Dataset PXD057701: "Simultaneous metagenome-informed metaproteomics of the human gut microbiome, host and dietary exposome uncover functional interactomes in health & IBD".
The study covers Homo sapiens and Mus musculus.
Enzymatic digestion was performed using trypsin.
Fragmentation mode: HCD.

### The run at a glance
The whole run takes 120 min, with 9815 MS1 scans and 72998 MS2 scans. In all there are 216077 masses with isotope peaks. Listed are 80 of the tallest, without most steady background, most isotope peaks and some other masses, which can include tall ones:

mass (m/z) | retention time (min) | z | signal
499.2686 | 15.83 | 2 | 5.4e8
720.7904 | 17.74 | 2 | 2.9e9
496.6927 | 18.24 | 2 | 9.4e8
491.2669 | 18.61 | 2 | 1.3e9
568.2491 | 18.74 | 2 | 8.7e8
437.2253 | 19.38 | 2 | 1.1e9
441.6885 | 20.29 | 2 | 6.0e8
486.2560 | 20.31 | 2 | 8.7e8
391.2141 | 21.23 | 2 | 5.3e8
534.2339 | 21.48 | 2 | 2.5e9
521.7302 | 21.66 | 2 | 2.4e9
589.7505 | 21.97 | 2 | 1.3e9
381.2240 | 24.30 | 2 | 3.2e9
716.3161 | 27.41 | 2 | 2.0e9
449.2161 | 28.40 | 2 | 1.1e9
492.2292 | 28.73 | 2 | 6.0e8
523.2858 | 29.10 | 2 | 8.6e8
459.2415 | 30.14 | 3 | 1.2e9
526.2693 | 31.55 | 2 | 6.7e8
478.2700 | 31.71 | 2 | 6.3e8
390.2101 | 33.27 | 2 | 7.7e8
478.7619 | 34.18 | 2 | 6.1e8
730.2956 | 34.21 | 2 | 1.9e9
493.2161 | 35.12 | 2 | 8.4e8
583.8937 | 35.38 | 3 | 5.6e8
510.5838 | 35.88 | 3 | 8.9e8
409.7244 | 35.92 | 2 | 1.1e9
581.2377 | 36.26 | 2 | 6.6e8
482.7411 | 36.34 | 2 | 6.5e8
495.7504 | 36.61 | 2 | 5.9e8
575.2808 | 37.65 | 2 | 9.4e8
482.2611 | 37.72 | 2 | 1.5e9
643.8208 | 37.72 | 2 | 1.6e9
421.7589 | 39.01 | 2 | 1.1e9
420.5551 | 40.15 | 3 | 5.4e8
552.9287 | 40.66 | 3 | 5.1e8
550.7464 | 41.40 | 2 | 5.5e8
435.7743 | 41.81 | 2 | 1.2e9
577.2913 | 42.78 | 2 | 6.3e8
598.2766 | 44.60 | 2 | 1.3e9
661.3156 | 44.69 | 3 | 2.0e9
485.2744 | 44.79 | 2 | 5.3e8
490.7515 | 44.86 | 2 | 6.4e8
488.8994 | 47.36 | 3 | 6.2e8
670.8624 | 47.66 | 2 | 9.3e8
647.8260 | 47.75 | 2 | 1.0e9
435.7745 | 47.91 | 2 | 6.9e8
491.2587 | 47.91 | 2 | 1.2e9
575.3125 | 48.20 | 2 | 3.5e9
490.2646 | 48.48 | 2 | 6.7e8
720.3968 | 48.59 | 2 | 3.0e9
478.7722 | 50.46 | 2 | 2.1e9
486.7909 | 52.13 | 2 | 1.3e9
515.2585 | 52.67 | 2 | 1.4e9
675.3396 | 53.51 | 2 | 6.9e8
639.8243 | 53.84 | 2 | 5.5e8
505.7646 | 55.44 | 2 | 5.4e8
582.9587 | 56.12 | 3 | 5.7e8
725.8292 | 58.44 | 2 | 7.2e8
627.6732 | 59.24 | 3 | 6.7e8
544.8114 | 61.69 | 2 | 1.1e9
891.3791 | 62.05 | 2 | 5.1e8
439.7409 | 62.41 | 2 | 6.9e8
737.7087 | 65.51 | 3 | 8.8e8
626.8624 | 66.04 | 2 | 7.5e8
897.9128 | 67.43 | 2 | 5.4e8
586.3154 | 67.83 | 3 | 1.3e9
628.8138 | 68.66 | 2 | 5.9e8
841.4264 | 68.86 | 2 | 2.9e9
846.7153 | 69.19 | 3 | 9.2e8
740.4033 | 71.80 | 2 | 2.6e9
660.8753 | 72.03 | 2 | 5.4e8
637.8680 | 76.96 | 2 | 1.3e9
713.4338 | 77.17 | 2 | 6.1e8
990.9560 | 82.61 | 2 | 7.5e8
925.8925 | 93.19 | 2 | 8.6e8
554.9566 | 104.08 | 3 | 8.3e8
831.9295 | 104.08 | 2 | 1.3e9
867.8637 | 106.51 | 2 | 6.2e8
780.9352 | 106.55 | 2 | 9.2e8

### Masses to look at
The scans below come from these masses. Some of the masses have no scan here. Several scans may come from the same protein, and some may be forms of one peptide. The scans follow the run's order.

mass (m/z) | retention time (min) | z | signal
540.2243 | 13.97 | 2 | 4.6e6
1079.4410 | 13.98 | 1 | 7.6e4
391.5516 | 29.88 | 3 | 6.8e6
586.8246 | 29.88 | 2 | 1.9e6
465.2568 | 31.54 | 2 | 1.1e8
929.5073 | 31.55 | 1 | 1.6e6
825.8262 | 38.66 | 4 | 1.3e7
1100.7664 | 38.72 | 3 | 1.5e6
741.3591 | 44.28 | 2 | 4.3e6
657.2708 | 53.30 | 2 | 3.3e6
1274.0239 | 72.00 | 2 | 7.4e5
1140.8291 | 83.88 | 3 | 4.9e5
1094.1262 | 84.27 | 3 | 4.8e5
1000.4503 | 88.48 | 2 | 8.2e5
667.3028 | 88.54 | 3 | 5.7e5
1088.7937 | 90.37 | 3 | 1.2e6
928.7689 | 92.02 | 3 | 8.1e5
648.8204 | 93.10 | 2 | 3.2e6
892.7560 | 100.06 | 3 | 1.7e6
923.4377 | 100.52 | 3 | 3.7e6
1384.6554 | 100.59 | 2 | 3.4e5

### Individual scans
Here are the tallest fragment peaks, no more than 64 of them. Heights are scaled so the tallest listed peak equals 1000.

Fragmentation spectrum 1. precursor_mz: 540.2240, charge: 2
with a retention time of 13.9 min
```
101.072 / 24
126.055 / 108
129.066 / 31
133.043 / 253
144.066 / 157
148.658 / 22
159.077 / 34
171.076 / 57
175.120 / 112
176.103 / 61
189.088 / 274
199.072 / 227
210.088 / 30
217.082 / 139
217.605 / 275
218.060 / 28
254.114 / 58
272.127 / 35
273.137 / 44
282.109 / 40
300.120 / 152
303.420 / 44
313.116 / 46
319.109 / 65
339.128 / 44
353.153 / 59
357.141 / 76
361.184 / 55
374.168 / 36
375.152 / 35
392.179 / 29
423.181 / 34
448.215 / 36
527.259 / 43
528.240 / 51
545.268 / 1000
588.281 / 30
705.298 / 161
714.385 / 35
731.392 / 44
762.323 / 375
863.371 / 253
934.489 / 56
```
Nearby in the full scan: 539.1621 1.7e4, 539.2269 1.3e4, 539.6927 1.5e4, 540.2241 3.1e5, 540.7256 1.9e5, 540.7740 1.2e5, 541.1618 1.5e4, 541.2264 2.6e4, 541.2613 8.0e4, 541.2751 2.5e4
Fragment matches: 133.04 -> immonium C(cam); 159.08 -> int TG; 175.12 -> y1; 189.09 -> a2; 199.07 -> b2-18; 217.08 -> b2; 218.06 -> int GC(cam); 273.14 -> y5^2+; 300.12 -> b3-18; 319.11 -> int TGC(cam); 353.15 -> y6^2+; 357.14 -> b4-18; 361.18 -> y3; 375.15 -> b4; 423.18 -> y8-18^2+; 448.22 -> y4; 527.26 -> y5-18; 528.24 -> y5-17; 545.27 -> y5; 705.30 -> y6; 762.32 -> y7; 863.37 -> y8
Hits:
- DTTGC(cam)PSGER [99%]
Protein: Mucin-2 (Fcgbp, E9Q9C6, Mus musculus)

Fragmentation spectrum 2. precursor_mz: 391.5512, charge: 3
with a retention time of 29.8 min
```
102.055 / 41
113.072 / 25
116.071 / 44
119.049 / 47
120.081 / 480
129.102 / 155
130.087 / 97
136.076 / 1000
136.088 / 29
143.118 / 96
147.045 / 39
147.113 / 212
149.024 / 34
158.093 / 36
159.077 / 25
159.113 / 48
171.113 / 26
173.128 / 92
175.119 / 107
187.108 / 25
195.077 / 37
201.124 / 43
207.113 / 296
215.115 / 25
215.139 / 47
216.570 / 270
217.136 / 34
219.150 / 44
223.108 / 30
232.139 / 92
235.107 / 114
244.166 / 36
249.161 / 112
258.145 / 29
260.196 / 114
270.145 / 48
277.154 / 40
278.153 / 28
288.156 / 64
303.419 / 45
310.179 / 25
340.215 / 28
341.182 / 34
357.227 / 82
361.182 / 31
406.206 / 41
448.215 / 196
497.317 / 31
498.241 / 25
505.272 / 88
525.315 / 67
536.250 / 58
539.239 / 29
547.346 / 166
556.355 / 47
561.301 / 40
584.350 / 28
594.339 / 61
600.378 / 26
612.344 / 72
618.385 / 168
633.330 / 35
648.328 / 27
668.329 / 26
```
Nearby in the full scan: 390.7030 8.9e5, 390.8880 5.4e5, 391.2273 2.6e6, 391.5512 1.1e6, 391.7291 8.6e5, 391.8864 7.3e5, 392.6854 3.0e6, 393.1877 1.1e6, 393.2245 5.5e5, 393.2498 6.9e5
Fragment matches: 102.06 -> immonium E; 158.09 -> y1-17; 175.12 -> y1; 215.12 -> y2-17; 232.14 -> y2; 357.23 -> b3; 361.18 -> y3; 448.22 -> y4; 497.32 -> a5; 525.32 -> b5; 561.30 -> y5; 584.35 -> a6; 594.34 -> b6-18; 612.34 -> b6; 648.33 -> y6
Hits:
- SRLPASLSEGR [90%]
Protein: Mucin-2 (Fcgbp, E9Q9C6, Mus musculus)

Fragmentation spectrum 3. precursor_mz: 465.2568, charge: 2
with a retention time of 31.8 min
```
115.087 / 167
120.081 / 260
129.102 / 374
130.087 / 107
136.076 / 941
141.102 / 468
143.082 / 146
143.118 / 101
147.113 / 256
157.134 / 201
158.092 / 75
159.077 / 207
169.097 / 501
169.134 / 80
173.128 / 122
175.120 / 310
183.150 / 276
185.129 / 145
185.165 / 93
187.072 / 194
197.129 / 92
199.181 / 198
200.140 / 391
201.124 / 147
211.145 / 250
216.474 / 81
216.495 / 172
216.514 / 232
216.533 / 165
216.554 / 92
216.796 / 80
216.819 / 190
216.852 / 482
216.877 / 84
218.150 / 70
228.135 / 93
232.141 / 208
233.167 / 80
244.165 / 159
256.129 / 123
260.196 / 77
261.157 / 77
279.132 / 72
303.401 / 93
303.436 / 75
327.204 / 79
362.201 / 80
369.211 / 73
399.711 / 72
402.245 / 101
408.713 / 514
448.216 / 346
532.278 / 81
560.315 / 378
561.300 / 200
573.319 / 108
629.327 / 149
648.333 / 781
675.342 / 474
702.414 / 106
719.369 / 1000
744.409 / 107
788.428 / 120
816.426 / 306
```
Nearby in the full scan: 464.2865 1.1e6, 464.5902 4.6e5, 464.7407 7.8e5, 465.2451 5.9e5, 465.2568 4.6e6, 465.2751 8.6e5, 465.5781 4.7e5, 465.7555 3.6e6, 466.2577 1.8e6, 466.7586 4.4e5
Compared with scan 2, this peptide measures about 243.13 Da lighter. Shared peaks include scan 2's y1, y2, y4, y5 and y6. Shifted by that mass: that scan's b6 to 369.21 (b4 here).
Fragment matches: 158.09 -> y1-17; 175.12 -> y1; 183.15 -> a2; 211.15 -> b2; 232.14 -> y2; 256.13 -> int PAS; 369.21 -> b4; 399.71 -> y8-18^2+; 408.71 -> y8^2+; 448.22 -> y4; 561.30 -> y5; 648.33 -> y6; 719.37 -> y7; 816.43 -> y8
Hits:
- LPASLSEGR [99%]
Protein: Mucin-2 (Fcgbp, E9Q9C6, Mus musculus)

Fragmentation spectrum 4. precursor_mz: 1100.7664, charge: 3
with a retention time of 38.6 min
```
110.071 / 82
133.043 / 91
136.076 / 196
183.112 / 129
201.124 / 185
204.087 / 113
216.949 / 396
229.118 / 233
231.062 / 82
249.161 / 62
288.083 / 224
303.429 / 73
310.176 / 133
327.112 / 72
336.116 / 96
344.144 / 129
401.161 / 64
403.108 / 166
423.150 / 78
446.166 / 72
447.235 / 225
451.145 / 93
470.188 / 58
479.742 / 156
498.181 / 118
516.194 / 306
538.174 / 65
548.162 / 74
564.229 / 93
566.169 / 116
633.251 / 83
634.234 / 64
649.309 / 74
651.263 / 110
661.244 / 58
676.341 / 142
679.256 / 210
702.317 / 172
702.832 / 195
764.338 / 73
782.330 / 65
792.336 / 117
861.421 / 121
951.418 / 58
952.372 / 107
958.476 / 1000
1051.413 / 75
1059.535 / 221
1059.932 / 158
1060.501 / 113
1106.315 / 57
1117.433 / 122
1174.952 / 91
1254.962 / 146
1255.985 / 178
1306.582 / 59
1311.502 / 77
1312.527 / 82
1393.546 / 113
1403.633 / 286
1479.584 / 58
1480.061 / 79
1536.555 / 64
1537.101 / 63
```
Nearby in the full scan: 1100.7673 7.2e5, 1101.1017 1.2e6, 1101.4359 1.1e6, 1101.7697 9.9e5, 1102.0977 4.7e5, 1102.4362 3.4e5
Fragment matches: 110.07 -> immonium H; 133.04 -> immonium C(cam); 136.08 -> immonium Y; 201.12 -> a2; 229.12 -> b2; 231.06 -> int DD; 288.08 -> int DDG; 310.18 -> y2; 336.12 -> int GDY; 344.14 -> b3; 401.16 -> b4; 403.11 -> int DDGD; 447.24 -> y3; 451.15 -> int DGDY; 479.74 -> y8^2+; 498.18 -> b5-18; 516.19 -> b5; 649.31 -> int PGQTQH; 651.26 -> a6; 661.24 -> b6-18; 676.34 -> y5; 679.26 -> b6; 702.32 -> y12^2+; 782.33 -> y13^2+; 792.34 -> b7; 861.42 -> y7; 951.42 -> y16^2+; 952.37 -> b8; 958.48 -> y8; 1051.41 -> y18-17^2+; 1059.54 -> y9; 1059.93 -> y18^2+; 1117.43 -> y19^2+; 1174.95 -> y20^2+; 1254.96 -> y21^2+; 1306.58 -> y11; 1311.50 -> y22^2+; 1403.63 -> y12; 1536.56 -> b13
Hits:
- LDDGDYLC(cam)DDGC(cam)HNSC(cam)PSC(cam)TPGQTQHYK [99%]
Protein: Mucin-2 (Fcgbp, E9Q9C6, Mus musculus)

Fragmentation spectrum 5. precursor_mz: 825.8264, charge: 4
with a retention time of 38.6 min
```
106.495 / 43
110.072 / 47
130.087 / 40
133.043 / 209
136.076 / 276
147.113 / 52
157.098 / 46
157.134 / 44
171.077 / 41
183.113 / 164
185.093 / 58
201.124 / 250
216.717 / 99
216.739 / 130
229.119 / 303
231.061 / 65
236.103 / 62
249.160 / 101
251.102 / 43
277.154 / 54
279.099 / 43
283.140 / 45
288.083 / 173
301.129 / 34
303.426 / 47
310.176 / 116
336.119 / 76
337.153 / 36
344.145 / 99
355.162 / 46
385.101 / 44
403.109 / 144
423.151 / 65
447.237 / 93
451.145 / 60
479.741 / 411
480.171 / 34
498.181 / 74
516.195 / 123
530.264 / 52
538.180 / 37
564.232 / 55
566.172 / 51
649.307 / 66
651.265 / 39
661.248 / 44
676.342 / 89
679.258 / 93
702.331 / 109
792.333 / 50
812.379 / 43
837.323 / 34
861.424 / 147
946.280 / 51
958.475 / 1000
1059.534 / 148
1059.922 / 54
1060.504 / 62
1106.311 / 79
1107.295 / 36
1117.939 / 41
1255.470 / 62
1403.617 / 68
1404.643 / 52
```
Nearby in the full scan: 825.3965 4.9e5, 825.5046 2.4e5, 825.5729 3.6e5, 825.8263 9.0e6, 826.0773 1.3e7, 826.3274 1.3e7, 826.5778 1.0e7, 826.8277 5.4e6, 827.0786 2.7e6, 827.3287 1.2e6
The same neutral mass as scan 4, in a different charge state and at about the same time. Shared peaks include that scan's y3, y5, y7, y8, y8^2+, y9, y12^2+ and y18^2+.
Fragment matches: 110.07 -> immonium H; 130.09 -> y1-17; 133.04 -> immonium C(cam); 136.08 -> immonium Y; 147.11 -> y1; 157.10 -> int PS-28; 185.09 -> int PS; 201.12 -> a2; 229.12 -> b2; 231.06 -> int DD; 249.16 -> int YL-28; 251.10 -> int DY-28; 277.15 -> int YL; 279.10 -> int DY; 283.14 -> int PGQ; 288.08 -> int DDG; 301.13 -> int HY; 310.18 -> y2; 336.12 -> int GDY; 344.15 -> b3; 403.11 -> int DDGD; 447.24 -> y3; 451.15 -> int DGDY; 479.74 -> y8^2+; 498.18 -> b5-18; 516.20 -> b5; 530.26 -> y9^2+; 649.31 -> int PGQTQH; 651.27 -> a6; 661.25 -> b6-18; 676.34 -> y5; 679.26 -> b6; 702.33 -> y12^2+; 792.33 -> b7; 861.42 -> y7; 958.48 -> y8; 1059.53 -> y9; 1059.92 -> y18^2+
Hits:
- LDDGDYLC(cam)DDGC(cam)HNSC(cam)PSC(cam)TPGQTQHYK [99%]
Protein: Mucin-2 (Fcgbp, E9Q9C6, Mus musculus)

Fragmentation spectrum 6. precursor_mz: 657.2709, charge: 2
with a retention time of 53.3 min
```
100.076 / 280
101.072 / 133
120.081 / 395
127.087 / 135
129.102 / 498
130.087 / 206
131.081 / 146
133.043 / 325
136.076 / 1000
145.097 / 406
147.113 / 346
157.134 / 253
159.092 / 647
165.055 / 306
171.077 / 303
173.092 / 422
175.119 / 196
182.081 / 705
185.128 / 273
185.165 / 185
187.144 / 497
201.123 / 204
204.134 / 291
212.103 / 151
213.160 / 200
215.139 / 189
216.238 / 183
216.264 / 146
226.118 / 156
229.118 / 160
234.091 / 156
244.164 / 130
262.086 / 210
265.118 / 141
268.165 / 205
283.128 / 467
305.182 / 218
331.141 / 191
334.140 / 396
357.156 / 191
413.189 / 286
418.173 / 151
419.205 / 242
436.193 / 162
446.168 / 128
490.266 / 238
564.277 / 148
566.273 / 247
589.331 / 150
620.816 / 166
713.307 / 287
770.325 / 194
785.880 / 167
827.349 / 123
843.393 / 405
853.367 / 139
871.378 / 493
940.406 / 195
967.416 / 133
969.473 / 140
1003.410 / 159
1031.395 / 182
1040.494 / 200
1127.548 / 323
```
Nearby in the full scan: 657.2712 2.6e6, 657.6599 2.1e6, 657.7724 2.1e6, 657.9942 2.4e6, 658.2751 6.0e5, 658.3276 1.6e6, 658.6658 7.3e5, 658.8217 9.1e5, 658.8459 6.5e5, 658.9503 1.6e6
Fragment matches: 120.08 -> immonium F; 133.04 -> immonium C(cam); 136.08 -> immonium Y; 182.08 -> y1; 265.12 -> y2-18; 283.13 -> y2; 357.16 -> b5^2+; 419.21 -> b3; 436.19 -> b7^2+; 566.27 -> b4; 713.31 -> b5; 770.33 -> b6; 853.37 -> b7-18; 871.38 -> b7; 1003.41 -> a8; 1031.40 -> b8
Hits:
- RFDFM(ox)GTC(cam)TY [99%]
Protein: Mucin-2 (Fcgbp, E9Q9C6, Mus musculus)

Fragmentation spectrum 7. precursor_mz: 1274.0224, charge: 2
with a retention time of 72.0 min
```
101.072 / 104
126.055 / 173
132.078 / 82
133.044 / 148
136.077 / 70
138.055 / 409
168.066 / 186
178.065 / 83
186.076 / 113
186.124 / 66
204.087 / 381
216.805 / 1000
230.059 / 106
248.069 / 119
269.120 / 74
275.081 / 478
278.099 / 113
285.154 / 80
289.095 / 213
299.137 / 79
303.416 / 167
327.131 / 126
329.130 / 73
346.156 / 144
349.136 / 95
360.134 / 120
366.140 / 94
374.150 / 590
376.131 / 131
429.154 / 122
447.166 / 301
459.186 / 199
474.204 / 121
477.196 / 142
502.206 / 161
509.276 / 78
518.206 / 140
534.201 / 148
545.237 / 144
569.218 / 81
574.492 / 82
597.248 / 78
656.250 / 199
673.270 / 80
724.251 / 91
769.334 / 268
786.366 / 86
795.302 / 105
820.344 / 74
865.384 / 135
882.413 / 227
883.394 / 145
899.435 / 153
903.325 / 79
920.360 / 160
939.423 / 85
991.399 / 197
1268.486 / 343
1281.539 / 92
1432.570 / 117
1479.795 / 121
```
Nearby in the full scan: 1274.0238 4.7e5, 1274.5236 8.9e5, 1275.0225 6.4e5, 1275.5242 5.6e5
Fragment matches: 101.07 -> immonium Q; 133.04 -> a1; 136.08 -> immonium Y; 275.08 -> b2; 278.10 -> y3; 285.15 -> int NGL; 327.13 -> int PDN; 346.16 -> a3; 349.14 -> y4; 360.13 -> int C(cam)QA; 374.15 -> b3; 376.13 -> int SC(cam)Q; 447.17 -> int ASC(cam)Q; 459.19 -> y5-18; 477.20 -> y5; 502.21 -> b4; 545.24 -> int PDNFA; 656.25 -> b6-17; 673.27 -> b6; 724.25 -> y7; 769.33 -> b7-17; 786.37 -> b7; 795.30 -> y8; 882.41 -> b8-17; 899.44 -> b8; 939.42 -> b9-17; 1268.49 -> y12
Hits:
- C(cam)NVQNGLLGC(cam)YPDNFASC(cam)QASGD [99%]
Protein: Mucin-2 (Fcgbp, E9Q9C6, Mus musculus)

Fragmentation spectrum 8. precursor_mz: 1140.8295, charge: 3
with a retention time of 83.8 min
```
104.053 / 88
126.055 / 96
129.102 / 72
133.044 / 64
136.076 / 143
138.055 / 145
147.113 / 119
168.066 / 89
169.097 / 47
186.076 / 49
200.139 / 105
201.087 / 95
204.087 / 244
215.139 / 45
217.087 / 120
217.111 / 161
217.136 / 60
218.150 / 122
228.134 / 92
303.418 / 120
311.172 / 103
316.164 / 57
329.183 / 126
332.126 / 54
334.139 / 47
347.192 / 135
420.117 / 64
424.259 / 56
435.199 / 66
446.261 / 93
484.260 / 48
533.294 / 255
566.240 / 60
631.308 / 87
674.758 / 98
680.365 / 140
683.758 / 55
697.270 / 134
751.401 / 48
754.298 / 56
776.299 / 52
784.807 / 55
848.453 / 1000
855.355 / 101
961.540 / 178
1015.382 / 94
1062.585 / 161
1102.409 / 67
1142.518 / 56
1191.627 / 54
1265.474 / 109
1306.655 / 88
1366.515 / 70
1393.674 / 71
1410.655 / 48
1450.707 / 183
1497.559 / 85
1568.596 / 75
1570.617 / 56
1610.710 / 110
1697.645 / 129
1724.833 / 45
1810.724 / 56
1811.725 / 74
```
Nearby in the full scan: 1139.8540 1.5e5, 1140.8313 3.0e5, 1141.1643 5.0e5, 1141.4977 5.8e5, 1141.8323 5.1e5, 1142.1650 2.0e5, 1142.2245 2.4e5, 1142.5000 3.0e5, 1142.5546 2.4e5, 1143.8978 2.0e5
Fragment matches: 104.05 -> immonium M; 129.10 -> y1-18; 133.04 -> immonium C(cam); 136.08 -> immonium Y; 147.11 -> y1; 169.10 -> int PA; 200.14 -> y2-18; 201.09 -> int AE; 215.14 -> int TL; 218.15 -> y2; 316.16 -> int PAF; 329.18 -> y3-18; 332.13 -> int MAE; 347.19 -> y3; 420.12 -> int C(cam)GSD; 435.20 -> b3; 446.26 -> y4; 533.29 -> y5; 566.24 -> b4; 631.31 -> int PAFSVE; 674.76 -> b11-18^2+; 680.37 -> y6; 683.76 -> b11^2+; 697.27 -> b5; 751.40 -> y7; 754.30 -> b6; 776.30 -> b13-17^2+; 784.81 -> b13^2+; 848.45 -> y8; 855.36 -> b7; 961.54 -> y9; 1015.38 -> b8; 1062.59 -> y10; 1102.41 -> b9; 1191.63 -> y11; 1265.47 -> b10; 1306.66 -> y12; 1366.52 -> b11; 1393.67 -> y13; 1450.71 -> y14; 1497.56 -> b12; 1568.60 -> b13; 1697.65 -> b14; 1810.72 -> b15; 1811.73 -> b15 M+1
Hits:
- RYDMMGTC(cam)SYTMAELC(cam)GSDETLPAFSVEAK [99%]
Protein: Mucin-2 (Fcgbp, E9Q9C6, Mus musculus)

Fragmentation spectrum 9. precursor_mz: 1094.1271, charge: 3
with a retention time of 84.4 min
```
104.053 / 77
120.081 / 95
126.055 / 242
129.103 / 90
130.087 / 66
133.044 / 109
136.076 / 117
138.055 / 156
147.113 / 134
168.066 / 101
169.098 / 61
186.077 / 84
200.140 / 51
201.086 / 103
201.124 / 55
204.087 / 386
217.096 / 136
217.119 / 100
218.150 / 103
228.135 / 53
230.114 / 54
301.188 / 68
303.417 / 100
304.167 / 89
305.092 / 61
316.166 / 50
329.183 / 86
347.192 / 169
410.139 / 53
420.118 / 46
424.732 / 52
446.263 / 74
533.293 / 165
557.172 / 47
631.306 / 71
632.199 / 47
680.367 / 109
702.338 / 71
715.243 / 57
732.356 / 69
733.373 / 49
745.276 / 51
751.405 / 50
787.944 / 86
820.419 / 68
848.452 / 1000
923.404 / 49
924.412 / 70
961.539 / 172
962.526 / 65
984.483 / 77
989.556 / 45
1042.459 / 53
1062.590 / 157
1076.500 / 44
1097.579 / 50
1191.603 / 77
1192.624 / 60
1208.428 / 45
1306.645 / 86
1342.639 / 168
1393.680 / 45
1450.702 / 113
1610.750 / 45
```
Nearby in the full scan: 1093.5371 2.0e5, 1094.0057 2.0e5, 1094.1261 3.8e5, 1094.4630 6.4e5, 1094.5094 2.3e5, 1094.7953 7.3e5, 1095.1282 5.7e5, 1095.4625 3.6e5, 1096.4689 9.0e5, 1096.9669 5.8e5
Compared with scan 8, the neutral mass is about 140.11 Da lighter. Recurring here: that scan's y7, y8, y9, y10, y11, y12, y13 and y14. Moved by the same mass: that scan's b5 to 557.17 (b4 here), b7 to 715.24 (b6 here).
Fragment matches: 104.05 -> immonium M; 120.08 -> immonium F; 129.10 -> y1-18; 130.09 -> y1-17; 133.04 -> immonium C(cam); 136.08 -> immonium Y; 147.11 -> y1; 169.10 -> int PA; 200.14 -> y2-18; 201.09 -> int AE; 201.12 -> y2-17; 218.15 -> y2; 305.09 -> int C(cam)GS; 316.17 -> int PAF; 329.18 -> y3-18; 347.19 -> y3; 410.14 -> b3; 420.12 -> int C(cam)GSD; 424.73 -> y8^2+; 446.26 -> y4; 533.29 -> y5; 557.17 -> b4; 631.31 -> int PAFSVE; 680.37 -> y6; 715.24 -> b6; 733.37 -> y7-18; 751.41 -> y7; 848.45 -> y8; 961.54 -> y9; 1062.59 -> y10; 1191.60 -> y11; 1208.43 -> b10-18; 1306.65 -> y12; 1393.68 -> y13; 1450.70 -> y14; 1610.75 -> y15
Hits:
- YDMM(ox)GTC(cam)SYTMAELC(cam)GSDETLPAFSVEAK [90%]
- YDM(ox)MGTC(cam)SYTMAELC(cam)GSDETLPAFSVEAK [5%]
Protein: Mucin-2 (Fcgbp, E9Q9C6, Mus musculus)

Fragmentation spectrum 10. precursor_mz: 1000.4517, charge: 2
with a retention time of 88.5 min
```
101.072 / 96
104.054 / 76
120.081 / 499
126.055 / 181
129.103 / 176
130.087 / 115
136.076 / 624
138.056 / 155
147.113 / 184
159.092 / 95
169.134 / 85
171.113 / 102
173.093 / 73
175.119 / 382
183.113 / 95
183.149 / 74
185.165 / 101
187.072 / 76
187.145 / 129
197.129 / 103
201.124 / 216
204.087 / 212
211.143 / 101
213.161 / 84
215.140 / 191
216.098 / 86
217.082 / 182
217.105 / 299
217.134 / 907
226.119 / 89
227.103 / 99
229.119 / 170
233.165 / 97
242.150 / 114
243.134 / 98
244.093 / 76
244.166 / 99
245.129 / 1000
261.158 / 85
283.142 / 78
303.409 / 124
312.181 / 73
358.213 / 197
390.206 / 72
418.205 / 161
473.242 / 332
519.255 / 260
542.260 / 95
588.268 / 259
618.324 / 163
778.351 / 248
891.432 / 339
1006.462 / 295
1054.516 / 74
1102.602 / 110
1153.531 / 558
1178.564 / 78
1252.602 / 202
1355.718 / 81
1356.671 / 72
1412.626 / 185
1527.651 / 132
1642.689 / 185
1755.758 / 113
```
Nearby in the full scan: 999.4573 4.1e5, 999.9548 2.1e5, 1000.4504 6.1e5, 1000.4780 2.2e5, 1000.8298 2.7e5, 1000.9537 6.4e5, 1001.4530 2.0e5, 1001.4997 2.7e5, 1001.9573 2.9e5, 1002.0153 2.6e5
Fragment matches: 120.08 -> immonium F; 175.12 -> y1; 183.11 -> int VT-18; 187.07 -> int GE; 201.12 -> int VT; 216.10 -> int TGG; 217.13 -> a2; 229.12 -> int LD; 233.17 -> int FL-28; 244.09 -> int GGE; 245.13 -> b2; 261.16 -> int FL; 358.21 -> b3; 418.21 -> y4; 473.24 -> b4; 519.26 -> y5; 588.27 -> b5; 618.32 -> y6; 778.35 -> y7; 891.43 -> y8; 1006.46 -> y9; 1153.53 -> y10; 1252.60 -> y11; 1412.63 -> y12; 1527.65 -> y13; 1642.69 -> y14; 1755.76 -> y15
Hits:
- PFLDDC(cam)VFDLC(cam)VTGGER [99%]
Protein: Mucin-2 (Fcgbp, E9Q9C6, Mus musculus)

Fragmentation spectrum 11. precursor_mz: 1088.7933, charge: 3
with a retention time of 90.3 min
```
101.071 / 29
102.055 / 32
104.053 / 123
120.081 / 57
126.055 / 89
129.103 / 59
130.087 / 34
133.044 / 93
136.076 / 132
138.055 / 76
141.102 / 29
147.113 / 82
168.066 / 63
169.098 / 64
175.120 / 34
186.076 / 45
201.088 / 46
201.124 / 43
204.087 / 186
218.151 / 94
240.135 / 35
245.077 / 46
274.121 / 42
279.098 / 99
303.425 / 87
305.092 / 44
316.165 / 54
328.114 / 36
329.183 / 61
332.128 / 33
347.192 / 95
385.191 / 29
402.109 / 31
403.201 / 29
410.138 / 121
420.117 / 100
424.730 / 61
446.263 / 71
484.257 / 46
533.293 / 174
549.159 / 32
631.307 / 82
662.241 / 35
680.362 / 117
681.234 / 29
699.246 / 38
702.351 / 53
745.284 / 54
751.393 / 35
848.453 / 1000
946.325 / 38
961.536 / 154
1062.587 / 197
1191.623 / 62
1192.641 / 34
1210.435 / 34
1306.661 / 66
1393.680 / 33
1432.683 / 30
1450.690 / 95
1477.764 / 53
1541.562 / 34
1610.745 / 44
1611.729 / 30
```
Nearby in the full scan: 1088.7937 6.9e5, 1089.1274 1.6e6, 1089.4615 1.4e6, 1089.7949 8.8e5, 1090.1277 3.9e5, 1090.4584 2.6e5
Against scan 9, this peptide measures about 16.00 Da lighter. Shared peaks include scan 9's y8^2+, y9, y10, y11, y12, y13, y14 and y15. Shifted by that mass: scan 9's b6 to 699.25.
Fragment matches: 102.06 -> immonium E; 104.05 -> immonium M; 120.08 -> immonium F; 129.10 -> y1-18; 130.09 -> y1-17; 133.04 -> immonium C(cam); 136.08 -> immonium Y; 141.10 -> int PA-28; 147.11 -> y1; 169.10 -> int PA; 201.09 -> int AE; 201.12 -> y2-17; 218.15 -> y2; 245.08 -> int DE; 274.12 -> int LC(cam); 279.10 -> b2; 305.09 -> int C(cam)GS; 316.17 -> int PAF; 329.18 -> y3-18; 332.13 -> int MAE; 347.19 -> y3; 403.20 -> int PAFS; 410.14 -> b3; 420.12 -> int C(cam)GSD; 424.73 -> y8^2+; 446.26 -> y4; 533.29 -> y5; 631.31 -> int PAFSVE; 680.36 -> y6; 681.23 -> b6-18; 699.25 -> b6; 751.39 -> y7; 848.45 -> y8; 946.33 -> b8; 961.54 -> y9; 1062.59 -> y10; 1191.62 -> y11; 1210.44 -> b10; 1306.66 -> y12; 1393.68 -> y13; 1432.68 -> y14-18; 1450.69 -> y14; 1541.56 -> b13; 1610.75 -> y15
Hits:
- YDMMGTC(cam)SYTMAELC(cam)GSDETLPAFSVEAK [99%]
Protein: Mucin-2 (Fcgbp, E9Q9C6, Mus musculus)

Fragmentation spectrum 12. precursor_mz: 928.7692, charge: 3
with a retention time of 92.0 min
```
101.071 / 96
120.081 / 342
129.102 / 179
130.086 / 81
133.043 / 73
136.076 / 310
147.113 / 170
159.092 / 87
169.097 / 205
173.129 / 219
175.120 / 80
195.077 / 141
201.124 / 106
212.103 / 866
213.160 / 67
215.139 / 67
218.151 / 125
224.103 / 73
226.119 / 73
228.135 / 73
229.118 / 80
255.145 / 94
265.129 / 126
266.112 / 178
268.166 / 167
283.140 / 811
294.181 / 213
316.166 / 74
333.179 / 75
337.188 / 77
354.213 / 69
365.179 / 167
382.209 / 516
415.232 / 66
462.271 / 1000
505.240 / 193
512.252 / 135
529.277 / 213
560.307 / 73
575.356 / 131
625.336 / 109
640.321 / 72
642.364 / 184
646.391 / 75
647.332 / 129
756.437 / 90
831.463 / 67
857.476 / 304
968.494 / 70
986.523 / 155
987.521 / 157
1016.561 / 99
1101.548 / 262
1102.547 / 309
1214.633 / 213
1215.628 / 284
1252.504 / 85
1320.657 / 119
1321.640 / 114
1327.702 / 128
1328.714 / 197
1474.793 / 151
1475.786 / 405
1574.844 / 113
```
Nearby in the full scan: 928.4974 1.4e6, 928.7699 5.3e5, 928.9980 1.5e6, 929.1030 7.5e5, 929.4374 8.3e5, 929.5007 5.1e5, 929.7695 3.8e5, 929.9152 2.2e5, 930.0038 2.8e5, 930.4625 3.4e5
Fragment matches: 101.07 -> immonium Q; 120.08 -> immonium F; 129.10 -> y1-18; 130.09 -> y1-17; 133.04 -> immonium C(cam); 136.08 -> immonium Y; 147.11 -> y1; 294.18 -> y2; 316.17 -> int PAF; 462.27 -> y4; 575.36 -> y5; 646.39 -> y6; 831.46 -> y8; 1016.56 -> y10; 1252.50 -> b10
Hits:
- FDFM(ox)GTC(cam)TYLLVGSC(cam)GQNAALPAFK [90%]
Protein: Mucin-2 (Fcgbp, E9Q9C6, Mus musculus)

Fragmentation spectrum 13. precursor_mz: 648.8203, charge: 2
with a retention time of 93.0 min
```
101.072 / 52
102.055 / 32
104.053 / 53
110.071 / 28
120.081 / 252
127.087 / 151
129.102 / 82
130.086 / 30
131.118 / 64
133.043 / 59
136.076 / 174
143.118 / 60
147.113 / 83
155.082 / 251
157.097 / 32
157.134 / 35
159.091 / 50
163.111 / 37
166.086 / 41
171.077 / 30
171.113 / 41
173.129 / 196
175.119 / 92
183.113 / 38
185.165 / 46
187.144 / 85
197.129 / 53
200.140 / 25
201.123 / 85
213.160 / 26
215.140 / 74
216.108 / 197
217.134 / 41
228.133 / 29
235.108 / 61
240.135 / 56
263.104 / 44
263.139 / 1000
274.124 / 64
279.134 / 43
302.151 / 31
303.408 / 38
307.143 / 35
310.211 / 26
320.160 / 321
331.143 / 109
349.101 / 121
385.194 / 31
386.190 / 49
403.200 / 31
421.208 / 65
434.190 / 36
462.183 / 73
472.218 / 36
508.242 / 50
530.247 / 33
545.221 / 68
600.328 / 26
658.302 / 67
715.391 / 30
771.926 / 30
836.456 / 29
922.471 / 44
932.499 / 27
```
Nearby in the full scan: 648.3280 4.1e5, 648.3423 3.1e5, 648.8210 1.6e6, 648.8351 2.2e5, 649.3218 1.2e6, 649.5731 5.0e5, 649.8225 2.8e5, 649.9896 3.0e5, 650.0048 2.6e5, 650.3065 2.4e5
Fragment matches: 104.05 -> immonium M; 120.08 -> immonium F; 127.09 -> int GP-28; 133.04 -> immonium C(cam); 155.08 -> int GP; 166.09 -> y1; 173.13 -> int LS-28; 183.11 -> int LS-18; 187.14 -> int LT-28; 197.13 -> int LT-18; 201.12 -> int LS; 215.14 -> int LT; 263.14 -> y2; 274.12 -> b2; 302.15 -> y3-18; 320.16 -> y3; 331.14 -> b3; 349.10 -> int C(cam)GM; 403.20 -> y4-18; 421.21 -> y4; 434.19 -> a4; 462.18 -> b4; 508.24 -> y5; 658.30 -> b6-18
Hits:
- LC(cam)GMLTLSTGPF [99%]
Protein: Mucin-2 (Fcgbp, E9Q9C6, Mus musculus)

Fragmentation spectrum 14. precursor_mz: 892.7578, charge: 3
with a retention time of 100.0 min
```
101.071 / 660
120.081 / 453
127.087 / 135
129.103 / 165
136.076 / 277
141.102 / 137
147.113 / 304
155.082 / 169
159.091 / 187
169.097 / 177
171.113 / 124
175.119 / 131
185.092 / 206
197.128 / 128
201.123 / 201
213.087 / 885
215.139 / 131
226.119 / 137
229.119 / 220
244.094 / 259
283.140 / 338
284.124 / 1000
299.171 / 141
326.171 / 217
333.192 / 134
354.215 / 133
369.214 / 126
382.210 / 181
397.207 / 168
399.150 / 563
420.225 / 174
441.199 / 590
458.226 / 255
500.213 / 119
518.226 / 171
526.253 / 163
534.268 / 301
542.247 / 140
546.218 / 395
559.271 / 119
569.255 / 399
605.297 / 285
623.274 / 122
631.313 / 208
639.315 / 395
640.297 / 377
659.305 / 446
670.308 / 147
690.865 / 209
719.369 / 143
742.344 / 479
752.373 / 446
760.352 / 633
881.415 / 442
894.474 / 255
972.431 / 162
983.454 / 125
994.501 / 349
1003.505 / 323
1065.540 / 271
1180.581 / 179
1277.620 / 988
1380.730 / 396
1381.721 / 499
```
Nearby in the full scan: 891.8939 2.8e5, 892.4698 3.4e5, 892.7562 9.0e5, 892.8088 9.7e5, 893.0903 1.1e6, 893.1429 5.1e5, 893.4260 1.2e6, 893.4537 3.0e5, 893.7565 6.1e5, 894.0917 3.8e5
Fragment matches: 101.07 -> immonium Q; 120.08 -> immonium F; 129.10 -> y1-18; 141.10 -> a2; 147.11 -> y1; 159.09 -> immonium W; 169.10 -> b2; 185.09 -> int PD-28; 197.13 -> int LT-18; 201.12 -> int DL-28; 213.09 -> int PD; 215.14 -> int LT; 229.12 -> int DL; 244.09 -> int DQ; 284.12 -> b3; 326.17 -> int PDL; 333.19 -> y2; 397.21 -> int PDAL; 399.15 -> b4; 420.23 -> y3; 441.20 -> int PDLD; 518.23 -> a5; 526.25 -> int PDALE; 534.27 -> y4; 546.22 -> b5; 569.26 -> int PDLDQ; 631.31 -> a6; 639.32 -> y11^2+; 640.30 -> int PDLDQA; 659.31 -> b6; 742.34 -> b7-18; 752.37 -> y6; 760.35 -> b7; 881.42 -> y7; 972.43 -> b9; 994.50 -> y8; 1065.54 -> y9; 1277.62 -> y11
Hits:
- PADDFLTPDLDQAPDALEFANSWK [99%]
Protein: Mucin-2 (Fcgbp, E9Q9C6, Mus musculus)

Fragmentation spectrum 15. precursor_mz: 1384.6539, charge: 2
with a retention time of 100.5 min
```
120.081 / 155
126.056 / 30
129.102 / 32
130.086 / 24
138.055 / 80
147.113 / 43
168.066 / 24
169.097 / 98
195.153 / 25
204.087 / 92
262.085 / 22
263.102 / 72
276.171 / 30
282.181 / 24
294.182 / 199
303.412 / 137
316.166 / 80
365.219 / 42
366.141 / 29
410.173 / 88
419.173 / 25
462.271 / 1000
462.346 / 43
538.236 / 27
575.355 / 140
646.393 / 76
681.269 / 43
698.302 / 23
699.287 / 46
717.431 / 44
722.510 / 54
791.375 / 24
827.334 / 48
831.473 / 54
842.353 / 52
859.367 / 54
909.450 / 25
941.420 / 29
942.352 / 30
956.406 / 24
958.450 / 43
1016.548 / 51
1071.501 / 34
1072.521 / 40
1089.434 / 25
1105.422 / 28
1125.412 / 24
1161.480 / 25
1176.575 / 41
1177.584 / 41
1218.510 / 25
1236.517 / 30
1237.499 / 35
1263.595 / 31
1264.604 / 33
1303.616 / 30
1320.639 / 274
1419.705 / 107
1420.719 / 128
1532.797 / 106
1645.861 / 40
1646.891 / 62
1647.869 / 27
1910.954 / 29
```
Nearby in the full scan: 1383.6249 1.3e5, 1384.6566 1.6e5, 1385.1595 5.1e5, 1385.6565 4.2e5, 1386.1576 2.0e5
Compared with scan 12, this peptide measures about 15.99 Da lighter. Shared peaks include that scan's y1, y2, y4, y5, y6, y8 and y10. Shifted by that mass: scan 12's b10 to 1236.52.
Fragment matches: 120.08 -> immonium F; 129.10 -> y1-18; 130.09 -> y1-17; 147.11 -> y1; 169.10 -> int PA; 262.09 -> int TC(cam); 263.10 -> b2; 276.17 -> y2-18; 282.18 -> int ALP; 294.18 -> y2; 316.17 -> int PAF; 365.22 -> y3; 410.17 -> b3; 462.27 -> y4; 538.24 -> int C(cam)TYL; 575.36 -> y5; 646.39 -> y6; 681.27 -> b6-18; 699.29 -> b6; 717.43 -> y7; 831.47 -> y8; 942.35 -> b8-18; 1016.55 -> y10; 1105.42 -> b9-18; 1176.58 -> y11; 1177.58 -> y11 M+1; 1236.52 -> b10; 1303.62 -> y13-17; 1320.64 -> y13; 1419.71 -> y14; 1420.72 -> y14 M+1; 1532.80 -> y15; 1645.86 -> y16
Hits:
- FDFMGTC(cam)TYLLVGSC(cam)GQNAALPAFK [99%]
Protein: Mucin-2 (Fcgbp, E9Q9C6, Mus musculus)

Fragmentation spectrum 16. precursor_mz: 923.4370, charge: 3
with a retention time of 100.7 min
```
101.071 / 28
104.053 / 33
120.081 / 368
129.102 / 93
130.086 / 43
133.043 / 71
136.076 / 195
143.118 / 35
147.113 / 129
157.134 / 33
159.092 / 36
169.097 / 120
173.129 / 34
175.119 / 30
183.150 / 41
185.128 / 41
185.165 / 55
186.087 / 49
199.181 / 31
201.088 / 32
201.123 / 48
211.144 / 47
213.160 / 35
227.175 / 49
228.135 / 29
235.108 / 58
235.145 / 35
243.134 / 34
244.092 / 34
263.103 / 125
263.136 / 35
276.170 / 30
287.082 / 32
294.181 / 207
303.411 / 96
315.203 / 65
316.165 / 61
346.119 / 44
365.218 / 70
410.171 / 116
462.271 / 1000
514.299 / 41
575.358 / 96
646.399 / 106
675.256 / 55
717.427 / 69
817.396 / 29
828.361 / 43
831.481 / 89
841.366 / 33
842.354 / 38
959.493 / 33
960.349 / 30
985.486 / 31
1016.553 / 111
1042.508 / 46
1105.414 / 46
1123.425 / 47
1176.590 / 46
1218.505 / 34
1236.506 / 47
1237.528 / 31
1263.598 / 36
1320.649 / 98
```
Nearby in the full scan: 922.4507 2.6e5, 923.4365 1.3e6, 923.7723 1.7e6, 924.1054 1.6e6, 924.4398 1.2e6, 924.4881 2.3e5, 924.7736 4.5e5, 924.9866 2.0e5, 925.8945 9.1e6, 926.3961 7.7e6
Same neutral mass as scan 15, at another charge and at about the same time. Shared peaks include scan 15's y4, y5, y6, y7, y8, y10, y11 and y13.
Fragment matches: 101.07 -> immonium Q; 104.05 -> immonium M; 120.08 -> immonium F; 129.10 -> y1-18; 130.09 -> y1-17; 133.04 -> immonium C(cam); 136.08 -> immonium Y; 147.11 -> y1; 157.13 -> int AL-28; 169.10 -> int PA; 183.15 -> int LP-28; 185.13 -> int AL; 185.17 -> int LV-28; 186.09 -> int GQ; 199.18 -> int LL-28; 211.14 -> int LP; 213.16 -> int LV; 227.18 -> int LL; 235.11 -> a2; 263.10 -> b2; 276.17 -> y2-18; 294.18 -> y2; 316.17 -> int PAF; 346.12 -> int C(cam)GQ; 365.22 -> y3; 410.17 -> b3; 462.27 -> y4; 575.36 -> y5; 646.40 -> y6; 717.43 -> y7; 831.48 -> y8; 960.35 -> b8; 1016.55 -> y10; 1105.41 -> b9-18; 1123.43 -> b9; 1176.59 -> y11; 1218.51 -> b10-18; 1236.51 -> b10; 1263.60 -> y12; 1320.65 -> y13
Hits:
- FDFMGTC(cam)TYLLVGSC(cam)GQNAALPAFK [99%]
Protein: Mucin-2 (Fcgbp, E9Q9C6, Mus musculus)

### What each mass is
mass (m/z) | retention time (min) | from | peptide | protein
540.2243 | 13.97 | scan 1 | DTTGC(cam)PSGER | Fcgbp
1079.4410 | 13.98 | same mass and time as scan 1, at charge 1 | DTTGC(cam)PSGER | Fcgbp
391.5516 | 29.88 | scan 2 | SRLPASLSEGR | Fcgbp
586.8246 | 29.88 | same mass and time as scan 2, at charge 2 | SRLPASLSEGR | Fcgbp
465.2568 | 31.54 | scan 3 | LPASLSEGR | Fcgbp
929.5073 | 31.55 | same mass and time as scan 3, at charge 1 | LPASLSEGR | Fcgbp
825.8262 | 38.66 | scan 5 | LDDGDYLC(cam)DDGC(cam)HNSC(cam)PSC(cam)TPGQTQHYK | Fcgbp
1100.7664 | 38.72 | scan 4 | LDDGDYLC(cam)DDGC(cam)HNSC(cam)PSC(cam)TPGQTQHYK | Fcgbp
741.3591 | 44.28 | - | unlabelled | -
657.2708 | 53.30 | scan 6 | RFDFM(ox)GTC(cam)TY | Fcgbp
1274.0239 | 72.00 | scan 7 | C(cam)NVQNGLLGC(cam)YPDNFASC(cam)QASGD | Fcgbp
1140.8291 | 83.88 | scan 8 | RYDMMGTC(cam)SYTMAELC(cam)GSDETLPAFSVEAK | Fcgbp
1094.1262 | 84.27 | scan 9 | YDMM(ox)GTC(cam)SYTMAELC(cam)GSDETLPAFSVEAK (site uncertain) | Fcgbp
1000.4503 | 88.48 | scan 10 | PFLDDC(cam)VFDLC(cam)VTGGER | Fcgbp
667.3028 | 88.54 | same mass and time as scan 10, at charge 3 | PFLDDC(cam)VFDLC(cam)VTGGER | Fcgbp
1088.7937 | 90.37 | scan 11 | YDMMGTC(cam)SYTMAELC(cam)GSDETLPAFSVEAK | Fcgbp
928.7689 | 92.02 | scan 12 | FDFM(ox)GTC(cam)TYLLVGSC(cam)GQNAALPAFK | Fcgbp
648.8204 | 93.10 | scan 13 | LC(cam)GMLTLSTGPF | Fcgbp
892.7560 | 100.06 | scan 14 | PADDFLTPDLDQAPDALEFANSWK | Fcgbp
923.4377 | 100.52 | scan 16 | FDFMGTC(cam)TYLLVGSC(cam)GQNAALPAFK | Fcgbp
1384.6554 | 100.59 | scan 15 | FDFMGTC(cam)TYLLVGSC(cam)GQNAALPAFK | Fcgbp

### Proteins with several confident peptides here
- Scans 1, 2, 3, 4, 5, 6, 7, 8, 9, 10, 11, 12, 13, 14, 15 and 16: 12 peptides of Mucin-2 (Fcgbp, E9Q9C6, Mus musculus). These scans cover residues 71-100, 141-151, 202-253, 257-268, 279-295, 421-453 and 463-488 of its 2583 residues.